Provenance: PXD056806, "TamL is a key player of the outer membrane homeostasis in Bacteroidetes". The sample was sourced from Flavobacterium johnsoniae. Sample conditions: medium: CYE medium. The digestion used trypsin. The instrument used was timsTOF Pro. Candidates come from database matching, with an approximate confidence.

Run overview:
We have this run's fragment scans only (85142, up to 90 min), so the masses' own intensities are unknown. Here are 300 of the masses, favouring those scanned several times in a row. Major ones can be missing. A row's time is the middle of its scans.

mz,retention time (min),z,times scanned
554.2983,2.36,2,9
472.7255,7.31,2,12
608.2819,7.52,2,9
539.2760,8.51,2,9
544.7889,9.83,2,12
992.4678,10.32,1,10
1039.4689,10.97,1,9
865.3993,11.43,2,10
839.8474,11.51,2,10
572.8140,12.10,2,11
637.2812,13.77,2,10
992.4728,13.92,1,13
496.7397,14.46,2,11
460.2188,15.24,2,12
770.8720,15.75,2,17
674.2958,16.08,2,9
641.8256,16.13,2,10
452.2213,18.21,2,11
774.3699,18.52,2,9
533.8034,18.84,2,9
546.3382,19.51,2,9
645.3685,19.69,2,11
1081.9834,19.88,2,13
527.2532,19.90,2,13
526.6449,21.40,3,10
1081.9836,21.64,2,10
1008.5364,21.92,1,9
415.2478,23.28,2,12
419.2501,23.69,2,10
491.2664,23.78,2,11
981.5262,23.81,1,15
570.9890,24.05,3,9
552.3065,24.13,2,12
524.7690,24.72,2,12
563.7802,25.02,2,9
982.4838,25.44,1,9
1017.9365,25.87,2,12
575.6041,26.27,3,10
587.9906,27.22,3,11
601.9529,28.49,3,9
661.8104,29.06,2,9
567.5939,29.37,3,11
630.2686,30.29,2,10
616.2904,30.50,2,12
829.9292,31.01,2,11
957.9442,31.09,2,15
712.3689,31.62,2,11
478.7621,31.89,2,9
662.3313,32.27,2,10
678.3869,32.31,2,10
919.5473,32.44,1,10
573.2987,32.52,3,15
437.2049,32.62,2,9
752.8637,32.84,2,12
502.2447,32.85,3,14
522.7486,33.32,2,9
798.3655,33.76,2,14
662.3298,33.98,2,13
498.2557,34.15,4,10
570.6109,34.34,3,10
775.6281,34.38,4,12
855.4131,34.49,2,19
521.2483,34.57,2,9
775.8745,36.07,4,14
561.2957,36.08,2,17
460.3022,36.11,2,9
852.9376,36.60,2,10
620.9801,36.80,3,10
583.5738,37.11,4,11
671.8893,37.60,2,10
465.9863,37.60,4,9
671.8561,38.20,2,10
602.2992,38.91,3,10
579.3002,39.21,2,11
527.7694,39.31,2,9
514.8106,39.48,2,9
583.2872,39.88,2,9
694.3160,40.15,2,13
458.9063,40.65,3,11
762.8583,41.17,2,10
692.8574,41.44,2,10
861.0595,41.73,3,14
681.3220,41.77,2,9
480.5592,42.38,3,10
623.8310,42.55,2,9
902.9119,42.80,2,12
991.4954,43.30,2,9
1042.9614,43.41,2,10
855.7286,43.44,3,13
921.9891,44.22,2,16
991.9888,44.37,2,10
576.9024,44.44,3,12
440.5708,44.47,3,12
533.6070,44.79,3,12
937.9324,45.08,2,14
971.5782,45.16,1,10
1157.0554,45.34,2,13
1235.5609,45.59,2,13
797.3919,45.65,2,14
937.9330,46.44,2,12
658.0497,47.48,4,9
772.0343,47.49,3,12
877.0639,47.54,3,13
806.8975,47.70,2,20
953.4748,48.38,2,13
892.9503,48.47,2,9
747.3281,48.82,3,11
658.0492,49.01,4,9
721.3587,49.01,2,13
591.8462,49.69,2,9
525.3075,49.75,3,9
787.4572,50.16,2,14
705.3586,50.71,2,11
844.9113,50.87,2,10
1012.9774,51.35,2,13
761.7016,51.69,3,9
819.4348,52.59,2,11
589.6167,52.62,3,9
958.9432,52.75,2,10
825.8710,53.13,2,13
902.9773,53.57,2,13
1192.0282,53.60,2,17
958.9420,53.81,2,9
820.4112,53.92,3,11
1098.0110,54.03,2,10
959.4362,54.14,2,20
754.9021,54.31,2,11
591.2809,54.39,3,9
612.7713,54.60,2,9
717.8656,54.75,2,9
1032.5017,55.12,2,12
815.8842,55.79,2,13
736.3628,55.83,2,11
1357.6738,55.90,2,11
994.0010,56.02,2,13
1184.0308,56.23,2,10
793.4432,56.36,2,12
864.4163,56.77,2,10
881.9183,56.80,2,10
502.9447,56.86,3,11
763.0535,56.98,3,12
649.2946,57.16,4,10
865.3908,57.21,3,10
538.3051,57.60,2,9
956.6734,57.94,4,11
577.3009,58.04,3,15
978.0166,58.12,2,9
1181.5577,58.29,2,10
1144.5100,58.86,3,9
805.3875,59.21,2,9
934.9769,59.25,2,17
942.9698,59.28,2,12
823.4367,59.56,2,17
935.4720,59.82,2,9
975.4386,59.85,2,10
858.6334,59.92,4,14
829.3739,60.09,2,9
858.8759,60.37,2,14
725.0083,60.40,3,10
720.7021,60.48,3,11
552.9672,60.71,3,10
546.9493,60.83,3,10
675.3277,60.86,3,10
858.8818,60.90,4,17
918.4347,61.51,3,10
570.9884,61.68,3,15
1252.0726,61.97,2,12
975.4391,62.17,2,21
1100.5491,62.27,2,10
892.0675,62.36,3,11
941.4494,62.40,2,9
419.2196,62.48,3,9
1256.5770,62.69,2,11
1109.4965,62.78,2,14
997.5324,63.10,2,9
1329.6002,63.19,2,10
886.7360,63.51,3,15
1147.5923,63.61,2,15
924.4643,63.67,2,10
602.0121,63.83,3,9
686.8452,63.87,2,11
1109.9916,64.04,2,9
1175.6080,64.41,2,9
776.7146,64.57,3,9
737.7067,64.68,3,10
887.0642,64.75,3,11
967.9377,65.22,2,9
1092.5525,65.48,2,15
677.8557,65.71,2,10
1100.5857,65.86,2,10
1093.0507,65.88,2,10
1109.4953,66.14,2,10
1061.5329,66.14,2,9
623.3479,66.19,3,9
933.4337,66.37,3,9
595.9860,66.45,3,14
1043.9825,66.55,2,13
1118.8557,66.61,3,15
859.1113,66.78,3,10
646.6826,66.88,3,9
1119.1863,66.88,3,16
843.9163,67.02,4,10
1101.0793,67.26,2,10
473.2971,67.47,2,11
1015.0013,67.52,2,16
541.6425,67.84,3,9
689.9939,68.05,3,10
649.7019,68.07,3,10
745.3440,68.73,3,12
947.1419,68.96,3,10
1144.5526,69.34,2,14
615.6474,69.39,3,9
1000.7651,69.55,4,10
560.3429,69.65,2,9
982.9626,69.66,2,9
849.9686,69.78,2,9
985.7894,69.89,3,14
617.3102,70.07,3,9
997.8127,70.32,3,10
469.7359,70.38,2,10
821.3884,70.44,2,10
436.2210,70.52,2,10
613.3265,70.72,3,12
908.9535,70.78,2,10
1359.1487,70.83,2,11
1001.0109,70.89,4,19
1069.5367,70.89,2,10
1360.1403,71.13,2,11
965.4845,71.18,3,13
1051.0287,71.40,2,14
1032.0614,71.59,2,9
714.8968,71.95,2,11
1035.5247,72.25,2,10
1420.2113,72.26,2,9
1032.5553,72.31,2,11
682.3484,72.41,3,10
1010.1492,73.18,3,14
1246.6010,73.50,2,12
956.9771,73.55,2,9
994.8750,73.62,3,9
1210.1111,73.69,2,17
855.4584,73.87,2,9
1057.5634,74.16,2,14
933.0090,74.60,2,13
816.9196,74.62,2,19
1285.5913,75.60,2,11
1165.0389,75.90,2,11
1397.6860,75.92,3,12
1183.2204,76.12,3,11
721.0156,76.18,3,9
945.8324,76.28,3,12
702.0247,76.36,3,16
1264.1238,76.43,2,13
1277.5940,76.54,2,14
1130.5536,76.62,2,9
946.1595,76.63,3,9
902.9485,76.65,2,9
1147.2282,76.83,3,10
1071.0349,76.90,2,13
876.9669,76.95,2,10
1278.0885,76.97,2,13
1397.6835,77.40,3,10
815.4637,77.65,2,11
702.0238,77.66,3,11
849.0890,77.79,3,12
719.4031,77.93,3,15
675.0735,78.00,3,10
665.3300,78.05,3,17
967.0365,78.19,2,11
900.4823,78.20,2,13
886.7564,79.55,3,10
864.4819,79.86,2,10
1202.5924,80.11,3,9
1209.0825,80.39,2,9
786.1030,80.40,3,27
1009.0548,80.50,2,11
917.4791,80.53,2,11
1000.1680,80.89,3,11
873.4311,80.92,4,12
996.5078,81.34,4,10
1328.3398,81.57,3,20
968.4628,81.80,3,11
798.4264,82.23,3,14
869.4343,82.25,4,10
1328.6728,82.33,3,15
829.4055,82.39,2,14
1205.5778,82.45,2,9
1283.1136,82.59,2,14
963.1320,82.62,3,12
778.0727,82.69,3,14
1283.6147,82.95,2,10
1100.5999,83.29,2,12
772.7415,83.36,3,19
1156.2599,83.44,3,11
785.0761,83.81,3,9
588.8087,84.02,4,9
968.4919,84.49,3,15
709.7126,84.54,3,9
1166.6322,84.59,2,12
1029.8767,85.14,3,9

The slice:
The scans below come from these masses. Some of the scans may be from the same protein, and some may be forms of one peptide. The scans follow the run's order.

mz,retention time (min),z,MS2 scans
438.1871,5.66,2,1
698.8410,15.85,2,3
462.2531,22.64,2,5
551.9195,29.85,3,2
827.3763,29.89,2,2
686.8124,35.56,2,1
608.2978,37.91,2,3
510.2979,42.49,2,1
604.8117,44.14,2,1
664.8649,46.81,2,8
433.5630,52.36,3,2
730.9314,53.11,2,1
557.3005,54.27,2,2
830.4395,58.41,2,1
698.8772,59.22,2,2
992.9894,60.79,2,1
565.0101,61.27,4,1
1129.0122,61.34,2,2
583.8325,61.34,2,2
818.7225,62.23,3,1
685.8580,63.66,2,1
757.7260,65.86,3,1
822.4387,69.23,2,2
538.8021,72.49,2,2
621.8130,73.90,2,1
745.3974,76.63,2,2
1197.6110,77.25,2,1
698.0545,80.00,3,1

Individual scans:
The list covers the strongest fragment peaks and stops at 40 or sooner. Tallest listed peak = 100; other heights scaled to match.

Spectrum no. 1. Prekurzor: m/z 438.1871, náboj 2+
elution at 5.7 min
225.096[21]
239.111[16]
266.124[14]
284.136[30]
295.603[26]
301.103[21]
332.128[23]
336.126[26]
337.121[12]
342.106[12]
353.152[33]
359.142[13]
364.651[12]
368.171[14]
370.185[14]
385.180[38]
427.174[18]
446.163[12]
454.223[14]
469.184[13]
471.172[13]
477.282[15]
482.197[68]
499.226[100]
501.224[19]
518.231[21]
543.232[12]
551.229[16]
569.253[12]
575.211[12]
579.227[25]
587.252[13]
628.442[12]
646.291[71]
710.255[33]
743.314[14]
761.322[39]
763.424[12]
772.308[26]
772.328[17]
Assignment: NDFNTHQ (very high, 99%)
From: Vitamin K epoxide reductase domain-containing protein (Fjoh_1294, A5FKE9)
Marked peaks:
266.12,y2-H2O
284.14,y2
385.18,y3
482.20,y4-NH3
499.23,y4
575.21,b5-NH3
646.29,y5
743.31,y6-H2O
761.32,y6

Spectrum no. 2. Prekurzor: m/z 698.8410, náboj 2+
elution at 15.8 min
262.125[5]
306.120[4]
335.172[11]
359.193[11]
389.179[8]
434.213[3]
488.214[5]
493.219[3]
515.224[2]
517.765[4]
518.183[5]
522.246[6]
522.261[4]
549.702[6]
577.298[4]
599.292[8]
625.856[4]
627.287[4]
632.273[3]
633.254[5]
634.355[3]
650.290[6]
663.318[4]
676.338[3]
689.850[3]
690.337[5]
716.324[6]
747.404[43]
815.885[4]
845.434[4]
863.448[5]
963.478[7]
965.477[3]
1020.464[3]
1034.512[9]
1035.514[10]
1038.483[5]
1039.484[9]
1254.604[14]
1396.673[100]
Assignment: AAGYATDPKYPDK (very high, 99%)
From: Peptidoglycan hydrolase (Fjoh_1913, A5FIM2)
Marked peaks:
359.19,y3
517.77,y9++
522.26,y4
599.29,y10++
632.27,b7-H2O
650.29,b7
663.32,y12++
690.34,precursor-NH3++
747.40,y6
963.48,y8
1020.46,b10-H2O
1034.51,y9
1035.51,y9 isotope
1038.48,b10
1254.60,y11
1396.67,precursor

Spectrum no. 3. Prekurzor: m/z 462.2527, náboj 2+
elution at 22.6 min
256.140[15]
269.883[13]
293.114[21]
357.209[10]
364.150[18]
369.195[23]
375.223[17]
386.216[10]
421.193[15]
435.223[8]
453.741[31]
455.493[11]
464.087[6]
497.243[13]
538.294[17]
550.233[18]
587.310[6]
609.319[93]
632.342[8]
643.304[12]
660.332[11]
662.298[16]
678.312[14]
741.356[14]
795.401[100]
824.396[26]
Assignment: KWAYEVK (very high, 99%)
From: ornithine aminotransferase (Fjoh_4657, A5FAX1)
Marked peaks:
357.21,y3-H2O
364.15,int(AYE)
369.20,b3-NH3
375.22,y3
386.22,b3
453.74,precursor-NH3++
538.29,y4
609.32,y5
678.31,b5
795.40,y6

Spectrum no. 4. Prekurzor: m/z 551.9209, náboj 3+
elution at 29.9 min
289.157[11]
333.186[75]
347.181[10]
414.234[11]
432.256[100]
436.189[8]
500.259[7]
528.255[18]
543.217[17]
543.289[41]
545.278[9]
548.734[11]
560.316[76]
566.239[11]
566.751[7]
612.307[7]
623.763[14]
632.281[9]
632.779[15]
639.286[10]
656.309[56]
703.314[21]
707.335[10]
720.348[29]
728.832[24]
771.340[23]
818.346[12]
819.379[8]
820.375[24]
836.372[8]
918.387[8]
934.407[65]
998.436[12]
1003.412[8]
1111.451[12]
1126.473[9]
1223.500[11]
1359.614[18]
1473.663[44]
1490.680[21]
Assignment: YNLHQYDC(cam)QVTGR (very high, 99%)
From: Peptidoglycan hydrolase (Fjoh_1913, A5FIM2)
Marked peaks:
333.19,y3
432.26,y4
500.26,a4
528.26,b4
543.29,y5-NH3
560.32,y5
623.76,y10-NH3++
632.28,y10++
639.29,b5-NH3
656.31,b5
703.31,y6-NH3
720.35,y6
818.35,y7-NH3
819.38,b6
934.41,b7
998.44,y8
1359.61,y11-NH3
1473.66,y12-NH3
1490.68,y12

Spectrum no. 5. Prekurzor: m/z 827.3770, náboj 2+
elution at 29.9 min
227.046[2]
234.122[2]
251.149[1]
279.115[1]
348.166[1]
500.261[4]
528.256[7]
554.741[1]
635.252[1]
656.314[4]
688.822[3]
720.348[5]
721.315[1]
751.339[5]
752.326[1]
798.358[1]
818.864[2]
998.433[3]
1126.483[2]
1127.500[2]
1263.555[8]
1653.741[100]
The same neutral mass as scan 4, in a different charge state and at about the same time. Recurring here: scan 4's b4, b5, y6 and y8.
Assignment: YNLHQYDC(cam)QVTGR (high, 90%)
From: Peptidoglycan hydrolase (Fjoh_1913, A5FIM2)
Marked peaks:
500.26,a4
528.26,b4
554.74,y9-H2O++
656.31,b5
688.82,y11++
720.35,y6
818.86,precursor-NH3++
998.43,y8
1126.48,y9
1263.56,y10
1653.74,precursor

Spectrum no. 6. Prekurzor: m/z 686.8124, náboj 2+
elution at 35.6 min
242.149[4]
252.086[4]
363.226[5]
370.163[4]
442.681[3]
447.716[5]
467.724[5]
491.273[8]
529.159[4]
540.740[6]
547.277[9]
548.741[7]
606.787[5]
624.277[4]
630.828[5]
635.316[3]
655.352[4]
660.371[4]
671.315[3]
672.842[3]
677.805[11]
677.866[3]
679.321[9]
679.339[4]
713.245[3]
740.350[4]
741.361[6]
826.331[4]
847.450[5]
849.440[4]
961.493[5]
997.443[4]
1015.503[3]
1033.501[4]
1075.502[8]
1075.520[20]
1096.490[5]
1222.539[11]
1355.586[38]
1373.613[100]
Assignment: C(cam)HNDWLGESVR (high, 90%)
From: Peptidoglycan hydrolase (Fjoh_1913, A5FIM2)
Marked peaks:
547.28,y5
606.79,y10++
660.37,y6
677.81,precursor-H2O++
713.25,b5
826.33,b6
961.49,y8
1075.52,y9

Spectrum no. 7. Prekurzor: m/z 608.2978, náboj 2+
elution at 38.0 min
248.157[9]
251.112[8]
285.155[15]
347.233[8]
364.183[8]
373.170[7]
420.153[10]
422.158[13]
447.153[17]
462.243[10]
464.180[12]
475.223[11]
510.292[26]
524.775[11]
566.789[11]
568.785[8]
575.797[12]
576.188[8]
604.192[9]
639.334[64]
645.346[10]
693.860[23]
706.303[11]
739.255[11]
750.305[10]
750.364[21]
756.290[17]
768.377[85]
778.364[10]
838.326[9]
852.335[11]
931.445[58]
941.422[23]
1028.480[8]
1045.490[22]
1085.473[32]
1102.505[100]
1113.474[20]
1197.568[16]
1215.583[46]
Assignment: LGNYEEYVTK (very high, 99%)
From: ornithine aminotransferase (Fjoh_4657, A5FAX1)
Marked peaks:
285.16,b3
347.23,y3
422.16,int(YEE)
464.18,int(GNYE)
510.29,y4
639.33,y5
706.30,b6
750.36,y6-H2O
768.38,y6
852.34,b7-NH3
931.45,y7
1045.49,y8
1085.47,y9-NH3
1102.51,y9
1215.58,precursor

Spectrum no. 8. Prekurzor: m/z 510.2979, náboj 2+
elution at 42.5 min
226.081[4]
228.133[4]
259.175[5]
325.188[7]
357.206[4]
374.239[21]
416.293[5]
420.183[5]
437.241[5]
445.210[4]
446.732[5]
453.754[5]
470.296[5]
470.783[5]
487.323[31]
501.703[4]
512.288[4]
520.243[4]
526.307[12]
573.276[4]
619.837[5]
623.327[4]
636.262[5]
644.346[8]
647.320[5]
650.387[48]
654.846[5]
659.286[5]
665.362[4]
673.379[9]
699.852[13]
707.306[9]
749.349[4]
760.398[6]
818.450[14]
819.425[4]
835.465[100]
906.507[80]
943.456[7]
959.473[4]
Assignment: IAGQYINLK (very high, 99%)
From: Ferredoxin (Fjoh_1048, A5FL38)
Marked peaks:
228.13,int(IN)
374.24,y3
453.75,y8++
470.30,y4-NH3
487.32,y4
650.39,y5
760.40,b7
835.47,y7
906.51,y8

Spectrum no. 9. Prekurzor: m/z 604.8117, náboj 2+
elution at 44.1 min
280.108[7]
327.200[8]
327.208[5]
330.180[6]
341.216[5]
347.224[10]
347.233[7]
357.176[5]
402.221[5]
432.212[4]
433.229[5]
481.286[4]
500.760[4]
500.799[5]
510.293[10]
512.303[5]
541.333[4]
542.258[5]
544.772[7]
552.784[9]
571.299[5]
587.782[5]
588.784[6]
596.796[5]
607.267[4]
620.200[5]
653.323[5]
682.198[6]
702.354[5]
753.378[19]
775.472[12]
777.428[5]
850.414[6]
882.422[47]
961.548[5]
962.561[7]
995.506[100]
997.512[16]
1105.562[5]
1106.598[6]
Assignment: NVLENEYSLK (very high, 99%)
From: Vitamin K epoxide reductase domain-containing protein (Fjoh_1294, A5FKE9)
Marked peaks:
327.20,b3
347.23,y3
357.18,int(LEN)
510.29,y4
753.38,y6
882.42,y7
995.51,y8

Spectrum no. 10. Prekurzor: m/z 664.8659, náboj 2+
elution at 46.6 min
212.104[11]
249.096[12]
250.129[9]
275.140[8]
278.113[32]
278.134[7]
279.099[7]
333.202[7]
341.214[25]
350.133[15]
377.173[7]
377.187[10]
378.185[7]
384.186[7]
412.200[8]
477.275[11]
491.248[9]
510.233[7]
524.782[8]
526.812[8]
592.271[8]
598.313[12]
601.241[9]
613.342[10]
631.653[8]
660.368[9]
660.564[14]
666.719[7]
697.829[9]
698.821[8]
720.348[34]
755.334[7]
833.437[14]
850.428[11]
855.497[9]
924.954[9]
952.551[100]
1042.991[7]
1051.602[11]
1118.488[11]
Assignment: NYVPINTSVPPK (high, 90%)
From: Peptidoglycan hydrolase (Fjoh_1913, A5FIM2)
Marked peaks:
278.11,b2
341.21,y3
377.19,b3
855.50,y8
952.55,y9
1051.60,y10

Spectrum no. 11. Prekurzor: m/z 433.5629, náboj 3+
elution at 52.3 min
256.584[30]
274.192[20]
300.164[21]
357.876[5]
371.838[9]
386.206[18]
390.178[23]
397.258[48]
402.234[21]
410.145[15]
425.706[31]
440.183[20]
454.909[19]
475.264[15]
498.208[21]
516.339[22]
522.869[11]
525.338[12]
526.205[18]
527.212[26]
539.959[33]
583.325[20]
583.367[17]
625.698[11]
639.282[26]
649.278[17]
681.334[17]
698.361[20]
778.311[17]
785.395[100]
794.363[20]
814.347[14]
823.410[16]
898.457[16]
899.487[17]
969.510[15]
Assignment: TVEAISDWHIK (very high, 99%)
From: Vitamin K epoxide reductase domain-containing protein (Fjoh_1294, A5FKE9)
Marked peaks:
397.26,y3
526.21,int(SDWH)
583.33,y4
681.33,y5-NH3
698.36,y5
785.40,y6
969.51,y8

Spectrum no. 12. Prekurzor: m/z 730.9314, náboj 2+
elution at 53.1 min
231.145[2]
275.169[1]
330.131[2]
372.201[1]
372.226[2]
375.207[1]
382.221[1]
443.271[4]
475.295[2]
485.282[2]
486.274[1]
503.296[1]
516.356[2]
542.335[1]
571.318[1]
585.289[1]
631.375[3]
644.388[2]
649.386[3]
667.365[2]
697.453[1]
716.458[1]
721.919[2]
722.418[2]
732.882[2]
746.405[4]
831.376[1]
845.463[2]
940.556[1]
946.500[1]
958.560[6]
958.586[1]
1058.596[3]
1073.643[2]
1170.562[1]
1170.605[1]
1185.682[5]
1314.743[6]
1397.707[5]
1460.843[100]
Assignment: KFNLLVDDLKQK (very high, 99%)
From: Peptidoglycan hydrolase (Fjoh_1913, A5FIM2)
Marked peaks:
275.17,y2
330.13,int(VDD)
372.20,b3-H2O
485.28,b4-H2O
486.27,b4-NH3
503.30,b4
516.36,y4
631.38,y5
697.45,b6-H2O
721.92,precursor-H2O++
722.42,precursor-NH3++
746.41,y6
845.46,y7
940.56,y8-H2O
958.56,y8
1058.60,b9
1185.68,y10
1314.74,b11
1460.84,precursor

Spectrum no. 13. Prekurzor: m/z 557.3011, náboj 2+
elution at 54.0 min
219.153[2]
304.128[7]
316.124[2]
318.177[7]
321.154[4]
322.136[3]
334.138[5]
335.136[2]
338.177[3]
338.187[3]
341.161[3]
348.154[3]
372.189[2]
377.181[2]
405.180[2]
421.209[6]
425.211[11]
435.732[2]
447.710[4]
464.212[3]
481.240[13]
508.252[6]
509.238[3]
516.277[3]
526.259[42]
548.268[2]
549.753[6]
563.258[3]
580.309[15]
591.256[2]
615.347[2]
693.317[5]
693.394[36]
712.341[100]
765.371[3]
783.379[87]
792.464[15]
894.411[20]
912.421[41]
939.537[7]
Assignment: SSFVLVYGNK (very high, 99%)
From: Ferredoxin (Fjoh_1048, A5FL38)
Marked peaks:
304.13,b3-H2O
318.18,y3
322.14,b3
335.14,int(YGN)
421.21,b4
464.21,y4-NH3
481.24,y4
516.28,b5-H2O
580.31,y5
615.35,b6-H2O
693.39,y6
792.46,y7
939.54,y8

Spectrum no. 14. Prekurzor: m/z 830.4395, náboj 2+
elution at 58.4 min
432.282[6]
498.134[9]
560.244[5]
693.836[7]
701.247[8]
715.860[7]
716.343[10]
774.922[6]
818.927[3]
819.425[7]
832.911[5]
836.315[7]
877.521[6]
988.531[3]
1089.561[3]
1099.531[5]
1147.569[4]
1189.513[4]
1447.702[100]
Assignment: VLPM(ox)NTGAEAVETALK (high, 90%)
From: ornithine aminotransferase (Fjoh_4657, A5FAX1)
Marked peaks:
432.28,y4
988.53,y10
1089.56,y11
1099.53,b11
1447.70,y14

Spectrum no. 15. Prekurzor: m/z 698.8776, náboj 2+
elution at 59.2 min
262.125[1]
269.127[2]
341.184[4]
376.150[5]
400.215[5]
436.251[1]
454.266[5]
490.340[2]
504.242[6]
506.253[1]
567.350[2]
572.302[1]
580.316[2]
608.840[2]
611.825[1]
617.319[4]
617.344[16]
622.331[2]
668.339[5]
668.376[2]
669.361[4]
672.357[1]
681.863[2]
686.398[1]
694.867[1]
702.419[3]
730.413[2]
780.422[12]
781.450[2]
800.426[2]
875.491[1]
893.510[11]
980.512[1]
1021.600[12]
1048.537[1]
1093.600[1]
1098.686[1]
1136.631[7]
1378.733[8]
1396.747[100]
Assignment: YPDKLISYIER (very high, 99%)
From: Peptidoglycan hydrolase (Fjoh_1913, A5FIM2)
Marked peaks:
341.18,int(PDK)
376.15,b3
400.22,y3-NH3
454.27,int(PDKL)
504.24,b4
567.35,int(PDKLI)
580.32,y4
608.84,y10-NH3++
611.83,b10++
617.32,b5
617.34,y10++
702.42,a6
730.41,b6
780.42,y6
800.43,b7-NH3
875.49,y7-H2O
893.51,y7
980.51,b8
1021.60,y8
1093.60,b9
1136.63,y9
1396.75,precursor

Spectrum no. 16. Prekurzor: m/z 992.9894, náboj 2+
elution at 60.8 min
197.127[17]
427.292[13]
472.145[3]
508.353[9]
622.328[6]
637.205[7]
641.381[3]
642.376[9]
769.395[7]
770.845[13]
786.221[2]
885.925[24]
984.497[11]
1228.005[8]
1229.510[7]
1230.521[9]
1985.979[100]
Assignment: ITVLVDDEETTFEMSKK (high, 90%)
From: Ferredoxin (Fjoh_1048, A5FL38)
Marked peaks:
197.13,b2-H2O
427.29,b4
508.35,b5-H2O
622.33,y5
641.38,b6
769.40,y6
770.85,y13-H2O++
885.93,y15++
984.50,precursor-NH3++

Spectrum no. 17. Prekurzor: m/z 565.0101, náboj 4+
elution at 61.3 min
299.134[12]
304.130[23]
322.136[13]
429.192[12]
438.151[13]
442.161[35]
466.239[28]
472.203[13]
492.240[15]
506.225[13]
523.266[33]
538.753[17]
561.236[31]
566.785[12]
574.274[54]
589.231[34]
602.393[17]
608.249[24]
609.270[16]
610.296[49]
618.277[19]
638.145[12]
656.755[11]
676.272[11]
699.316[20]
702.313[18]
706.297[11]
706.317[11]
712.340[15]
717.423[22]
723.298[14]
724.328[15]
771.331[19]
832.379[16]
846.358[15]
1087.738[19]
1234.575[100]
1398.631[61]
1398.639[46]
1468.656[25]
Assignment: YYDFLSAYSAVNQGHC(cam)HPK (high, 90%)
From: ornithine aminotransferase (Fjoh_4657, A5FAX1)
Marked peaks:
299.13,a2
442.16,b3
538.75,y9++
561.24,a4
574.27,y10++
589.23,b4
609.27,y11-NH3++
699.32,y12++
702.31,b5
771.33,b6-H2O
846.36,y7-NH3
1234.58,y11
1468.66,y13

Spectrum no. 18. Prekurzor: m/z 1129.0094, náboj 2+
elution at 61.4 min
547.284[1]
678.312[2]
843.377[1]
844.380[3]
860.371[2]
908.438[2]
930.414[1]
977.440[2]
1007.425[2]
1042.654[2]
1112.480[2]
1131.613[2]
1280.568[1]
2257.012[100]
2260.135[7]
Assignment: YYDFLSAYSAVNQGHC(cam)HPK (high, 90%)
From: ornithine aminotransferase (Fjoh_4657, A5FAX1)
Marked peaks:
678.31,y5
860.37,b7
908.44,y16++
977.44,y8
1007.43,b17++
1280.57,b11
2257.01,precursor

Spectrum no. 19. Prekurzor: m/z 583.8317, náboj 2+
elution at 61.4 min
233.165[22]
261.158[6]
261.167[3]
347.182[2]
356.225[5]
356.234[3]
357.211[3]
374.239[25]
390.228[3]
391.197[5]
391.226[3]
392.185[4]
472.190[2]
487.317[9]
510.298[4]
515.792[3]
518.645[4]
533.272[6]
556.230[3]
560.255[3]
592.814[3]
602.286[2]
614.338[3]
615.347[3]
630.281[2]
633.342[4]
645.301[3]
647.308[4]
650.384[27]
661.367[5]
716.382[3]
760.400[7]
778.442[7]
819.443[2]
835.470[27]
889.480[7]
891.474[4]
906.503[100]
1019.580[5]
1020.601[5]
Relative to scan 8, this peptide measures about 147.07 Da heavier. Recurring here: scan 8's y3, y4, y5, y7 and y8.
Assignment: FIAGQYINLK (very high, 99%)
From: Ferredoxin (Fjoh_1048, A5FL38)
Marked peaks:
233.17,a2
261.16,b2
356.23,y3-H2O
357.21,y3-NH3
374.24,y3
391.20,int(YIN)
487.32,y4
510.30,y9++
650.38,y5
778.44,y6
835.47,y7
889.48,y8-NH3
906.50,y8
1019.58,y9

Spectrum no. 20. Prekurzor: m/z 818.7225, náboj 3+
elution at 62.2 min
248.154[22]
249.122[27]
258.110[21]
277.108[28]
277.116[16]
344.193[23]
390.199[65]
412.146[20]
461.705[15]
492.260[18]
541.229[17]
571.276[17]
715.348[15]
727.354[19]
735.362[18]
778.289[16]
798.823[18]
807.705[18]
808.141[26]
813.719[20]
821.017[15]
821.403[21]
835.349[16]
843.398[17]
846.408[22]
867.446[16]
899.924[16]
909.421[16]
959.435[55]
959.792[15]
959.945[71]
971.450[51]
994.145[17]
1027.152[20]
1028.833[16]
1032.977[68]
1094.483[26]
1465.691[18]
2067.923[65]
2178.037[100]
Assignment: FELFTSSSEENVIQGSQEGHTK (high, 90%)
From: Ferredoxin (Fjoh_1048, A5FL38)
Marked peaks:
248.15,y2
249.12,a2
277.12,b2
390.20,b3
571.28,y5
843.40,y8
899.92,y17-H2O++
959.44,y18++
959.95,y18++ isotope
971.45,y9
1032.98,y19++
1465.69,b13-H2O
2178.04,y20

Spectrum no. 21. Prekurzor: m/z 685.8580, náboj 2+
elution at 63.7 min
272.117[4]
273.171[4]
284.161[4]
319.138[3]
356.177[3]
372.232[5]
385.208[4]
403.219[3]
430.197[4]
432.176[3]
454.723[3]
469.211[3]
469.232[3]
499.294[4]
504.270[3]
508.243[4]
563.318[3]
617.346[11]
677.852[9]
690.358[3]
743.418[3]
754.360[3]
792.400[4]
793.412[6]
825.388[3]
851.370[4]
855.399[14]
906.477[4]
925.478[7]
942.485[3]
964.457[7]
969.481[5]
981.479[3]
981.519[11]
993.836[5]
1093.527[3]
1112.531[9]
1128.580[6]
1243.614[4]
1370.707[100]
Assignment: KNFGPFTDGFIK (high, 85%) / LTSTITGVEM(ox)FR (very low, 5%)
The fragments do not clearly separate these candidates.
From: ornithine aminotransferase (Fjoh_4657, A5FAX1)
Marked peaks for the first candidate:
792.40,b7
906.48,y8-H2O
964.46,b9
981.52,y9
1093.53,b10-H2O
1128.58,y10
1370.71,precursor

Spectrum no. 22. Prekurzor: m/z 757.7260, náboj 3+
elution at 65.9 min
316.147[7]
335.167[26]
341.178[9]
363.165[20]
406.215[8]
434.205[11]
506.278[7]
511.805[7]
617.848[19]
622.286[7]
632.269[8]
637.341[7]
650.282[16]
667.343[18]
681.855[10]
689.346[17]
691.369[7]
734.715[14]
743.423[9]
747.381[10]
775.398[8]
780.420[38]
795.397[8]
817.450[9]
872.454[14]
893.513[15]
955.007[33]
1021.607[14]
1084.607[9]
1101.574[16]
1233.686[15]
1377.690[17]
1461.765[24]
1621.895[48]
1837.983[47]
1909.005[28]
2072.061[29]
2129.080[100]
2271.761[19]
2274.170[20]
Relative to scan 15, the neutral mass is about 874.42 Da heavier. Recurring here: that scan's y6, y7 and y8.
Assignment: AAGYATDPKYPDKLISYIER (very high, 99%)
From: Peptidoglycan hydrolase (Fjoh_1913, A5FIM2)
Marked peaks:
363.17,b4
434.21,b5
622.29,a7
632.27,b7-H2O
650.28,b7
667.34,y5
780.42,y6
893.51,y7
955.01,y16++
1021.61,y8
1233.69,y10
1621.90,y13
1837.98,y15
1909.01,y16
2072.06,y17
2129.08,y18

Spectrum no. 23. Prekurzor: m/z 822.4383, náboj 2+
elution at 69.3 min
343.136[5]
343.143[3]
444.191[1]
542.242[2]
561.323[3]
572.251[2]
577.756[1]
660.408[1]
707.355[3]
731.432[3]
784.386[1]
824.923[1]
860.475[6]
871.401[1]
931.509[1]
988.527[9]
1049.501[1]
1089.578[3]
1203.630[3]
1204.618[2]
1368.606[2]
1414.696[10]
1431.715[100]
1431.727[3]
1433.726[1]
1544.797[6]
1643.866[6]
Against scan 14, the neutral mass is about 16.00 Da lighter. Shared peaks include scan 14's y10 and y11. Shifted by that mass: that scan's y14 to 1431.72.
Assignment: VLPMNTGAEAVETALK (very high, 99%)
From: ornithine aminotransferase (Fjoh_4657, A5FAX1)
Marked peaks:
343.14,int(PMN)
444.19,int(PMNT)
561.32,y5
572.25,int(PMNTGA)
707.36,y14-H2O++
731.43,y7
860.48,y8
931.51,y9
988.53,y10
1089.58,y11
1203.63,y12
1414.70,y14-NH3
1431.72,y14
1544.80,y15
1643.87,precursor

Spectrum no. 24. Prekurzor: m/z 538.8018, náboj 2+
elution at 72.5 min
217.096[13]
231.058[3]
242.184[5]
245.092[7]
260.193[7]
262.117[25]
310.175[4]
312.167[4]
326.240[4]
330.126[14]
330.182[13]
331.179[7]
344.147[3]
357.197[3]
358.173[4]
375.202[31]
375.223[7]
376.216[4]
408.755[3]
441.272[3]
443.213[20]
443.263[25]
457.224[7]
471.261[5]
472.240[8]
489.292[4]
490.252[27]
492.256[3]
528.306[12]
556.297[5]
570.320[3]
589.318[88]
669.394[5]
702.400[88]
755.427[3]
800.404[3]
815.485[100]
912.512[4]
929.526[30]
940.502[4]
Assignment: FNLLVDDLK (very high, 99%)
From: Peptidoglycan hydrolase (Fjoh_1913, A5FIM2)
Marked peaks:
242.18,y2-H2O
245.09,b2-NH3
260.19,y2
262.12,b2
326.24,int(LLV)
330.13,int(VDD)
344.15,int(DDL)
358.17,b3-NH3
375.20,b3
375.22,y3
441.27,int(LLVD)
443.21,int(LVDD)
471.26,b4-NH3
472.24,y4-H2O
490.25,y4
570.32,b5-NH3
589.32,y5
702.40,y6
815.49,y7
929.53,y8

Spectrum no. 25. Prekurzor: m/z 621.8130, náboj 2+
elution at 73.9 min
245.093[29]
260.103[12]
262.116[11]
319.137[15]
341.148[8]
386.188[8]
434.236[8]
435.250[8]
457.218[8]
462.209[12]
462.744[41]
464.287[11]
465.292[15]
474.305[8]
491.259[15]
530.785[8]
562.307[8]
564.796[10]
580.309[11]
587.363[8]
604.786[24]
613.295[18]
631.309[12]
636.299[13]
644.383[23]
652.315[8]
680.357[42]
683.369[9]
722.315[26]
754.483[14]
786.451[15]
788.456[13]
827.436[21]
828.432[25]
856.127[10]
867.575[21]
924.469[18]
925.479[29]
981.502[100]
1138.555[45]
Assignment: NFGPFTDGFIK (very high, 99%)
From: ornithine aminotransferase (Fjoh_4657, A5FAX1)
Marked peaks:
245.09,b2-NH3
262.12,b2
319.14,b3
462.74,y8++
464.29,y4
491.26,y9++
564.80,y10++
613.30,precursor-NH3++
680.36,y6
827.44,y7
924.47,y8
981.50,y9

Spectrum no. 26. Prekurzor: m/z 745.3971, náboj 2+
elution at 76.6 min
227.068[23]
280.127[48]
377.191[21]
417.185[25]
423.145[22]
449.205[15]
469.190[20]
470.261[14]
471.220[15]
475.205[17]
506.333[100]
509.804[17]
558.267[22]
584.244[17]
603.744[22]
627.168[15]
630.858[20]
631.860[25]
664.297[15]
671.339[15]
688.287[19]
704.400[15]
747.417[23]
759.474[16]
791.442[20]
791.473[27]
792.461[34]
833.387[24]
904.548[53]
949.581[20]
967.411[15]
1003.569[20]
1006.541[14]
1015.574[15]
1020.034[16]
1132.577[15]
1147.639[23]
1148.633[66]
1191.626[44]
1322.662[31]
Assignment: DNIDQIEGVLFVK (high, 90%)
From: GldE (gldE, Q9EZL7)
Marked peaks:
470.26,int(IDQI)
471.22,int(NIDQ)
506.33,y4
630.86,y11++
791.47,y7
904.55,y8
1015.57,y9-NH3
1147.64,y10

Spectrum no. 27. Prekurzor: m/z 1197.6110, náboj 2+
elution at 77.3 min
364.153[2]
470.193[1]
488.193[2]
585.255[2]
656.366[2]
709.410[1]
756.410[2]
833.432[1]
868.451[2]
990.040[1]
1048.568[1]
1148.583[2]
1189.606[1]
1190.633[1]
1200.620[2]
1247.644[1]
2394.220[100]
Assignment: ETADAVSVLFNVPEQLKQDYK (low, 60%) / something unlisted (low, 40%)
From: Ferredoxin (Fjoh_1048, A5FL38), if the peptide is right
Marked peaks:
470.19,b5-H2O
488.19,b5
868.45,b9-H2O
1148.58,y9
1247.64,y10
2394.22,precursor

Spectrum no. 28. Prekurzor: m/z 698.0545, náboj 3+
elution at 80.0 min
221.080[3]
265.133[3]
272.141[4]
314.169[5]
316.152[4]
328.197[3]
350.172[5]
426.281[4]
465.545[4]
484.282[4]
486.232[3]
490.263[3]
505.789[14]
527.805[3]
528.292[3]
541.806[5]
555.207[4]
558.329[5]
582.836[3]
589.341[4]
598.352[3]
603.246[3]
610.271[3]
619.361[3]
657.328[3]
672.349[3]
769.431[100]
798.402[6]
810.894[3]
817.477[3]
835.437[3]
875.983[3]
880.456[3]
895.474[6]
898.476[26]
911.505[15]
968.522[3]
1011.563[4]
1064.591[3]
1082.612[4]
Assignment: LLDWNGVIVAIEPNNVVAR (high, 90%)
From: Vitamin K epoxide reductase domain-containing protein (Fjoh_1294, A5FKE9)
Marked peaks:
328.20,y3-NH3
426.28,y4-H2O
541.81,y10++
558.33,y5
769.43,y7
798.40,b7
875.98,y16++
880.46,y8-H2O
898.48,y8
911.51,b8
1011.56,y9
1064.59,b10-NH3
1082.61,y10

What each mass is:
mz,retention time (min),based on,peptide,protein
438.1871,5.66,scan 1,NDFNTHQ,Vitamin K epoxide reductase domain-containing protein (A5FKE9)
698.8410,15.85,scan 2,AAGYATDPKYPDK,Peptidoglycan hydrolase (A5FIM2)
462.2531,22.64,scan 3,KWAYEVK,ornithine aminotransferase (A5FAX1)
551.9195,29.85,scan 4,YNLHQYDC(cam)QVTGR,Peptidoglycan hydrolase (A5FIM2)
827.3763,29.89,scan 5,YNLHQYDC(cam)QVTGR,Peptidoglycan hydrolase (A5FIM2)
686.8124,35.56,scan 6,C(cam)HNDWLGESVR,Peptidoglycan hydrolase (A5FIM2)
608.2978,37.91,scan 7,LGNYEEYVTK,ornithine aminotransferase (A5FAX1)
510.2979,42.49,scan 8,IAGQYINLK,Ferredoxin (A5FL38)
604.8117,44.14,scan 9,NVLENEYSLK,Vitamin K epoxide reductase domain-containing protein (A5FKE9)
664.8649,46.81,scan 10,NYVPINTSVPPK,Peptidoglycan hydrolase (A5FIM2)
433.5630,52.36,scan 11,TVEAISDWHIK,Vitamin K epoxide reductase domain-containing protein (A5FKE9)
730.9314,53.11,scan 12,KFNLLVDDLKQK,Peptidoglycan hydrolase (A5FIM2)
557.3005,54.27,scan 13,SSFVLVYGNK,Ferredoxin (A5FL38)
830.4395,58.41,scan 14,VLPM(ox)NTGAEAVETALK,ornithine aminotransferase (A5FAX1)
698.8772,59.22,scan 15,YPDKLISYIER,Peptidoglycan hydrolase (A5FIM2)
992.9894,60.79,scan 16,ITVLVDDEETTFEMSKK,Ferredoxin (A5FL38)
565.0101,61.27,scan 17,YYDFLSAYSAVNQGHC(cam)HPK,ornithine aminotransferase (A5FAX1)
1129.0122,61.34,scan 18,YYDFLSAYSAVNQGHC(cam)HPK,ornithine aminotransferase (A5FAX1)
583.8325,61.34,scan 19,FIAGQYINLK,Ferredoxin (A5FL38)
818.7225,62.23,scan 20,FELFTSSSEENVIQGSQEGHTK,Ferredoxin (A5FL38)
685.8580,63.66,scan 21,KNFGPFTDGFIK,ornithine aminotransferase (A5FAX1)
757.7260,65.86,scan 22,AAGYATDPKYPDKLISYIER,Peptidoglycan hydrolase (A5FIM2)
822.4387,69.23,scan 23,VLPMNTGAEAVETALK,ornithine aminotransferase (A5FAX1)
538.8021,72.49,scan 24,FNLLVDDLK,Peptidoglycan hydrolase (A5FIM2)
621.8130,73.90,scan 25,NFGPFTDGFIK,ornithine aminotransferase (A5FAX1)
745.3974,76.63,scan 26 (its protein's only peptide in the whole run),DNIDQIEGVLFVK,gldE (rests on one peptide)
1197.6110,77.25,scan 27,ETADAVSVLFNVPEQLKQDYK (uncertain),"Ferredoxin (A5FL38), if the peptide is right"
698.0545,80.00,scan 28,LLDWNGVIVAIEPNNVVAR,Vitamin K epoxide reductase domain-containing protein (A5FKE9)

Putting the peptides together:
- Scans 1, 9, 11 and 28: 4 peptides of Vitamin K epoxide reductase domain-containing protein (Fjoh_1294, A5FKE9). These scans cover residues 101-119, 317-326, 432-442 and 476-482 of its 482 residues.
- Scans 2, 4, 5, 6, 10, 12, 15, 22 and 24: 8 peptides of Peptidoglycan hydrolase (Fjoh_1913, A5FIM2). These scans cover residues 127-137, 190-234 and 270-281 of its 298 residues.
- Scans 3, 7, 14, 17, 18, 21, 23 and 25: 6 peptides of ornithine aminotransferase (Fjoh_4657, A5FAX1). These scans cover residues 50-68, 92-101, 108-123, 127-133 and 167-178 of its 417 residues.
- Scans 8, 13, 16, 19 and 20: 5 peptides of Ferredoxin (Fjoh_1048, A5FL38). These scans cover residues 36-45, 141-150 and 240-278 of its 350 residues. Scan 27 may belong here too.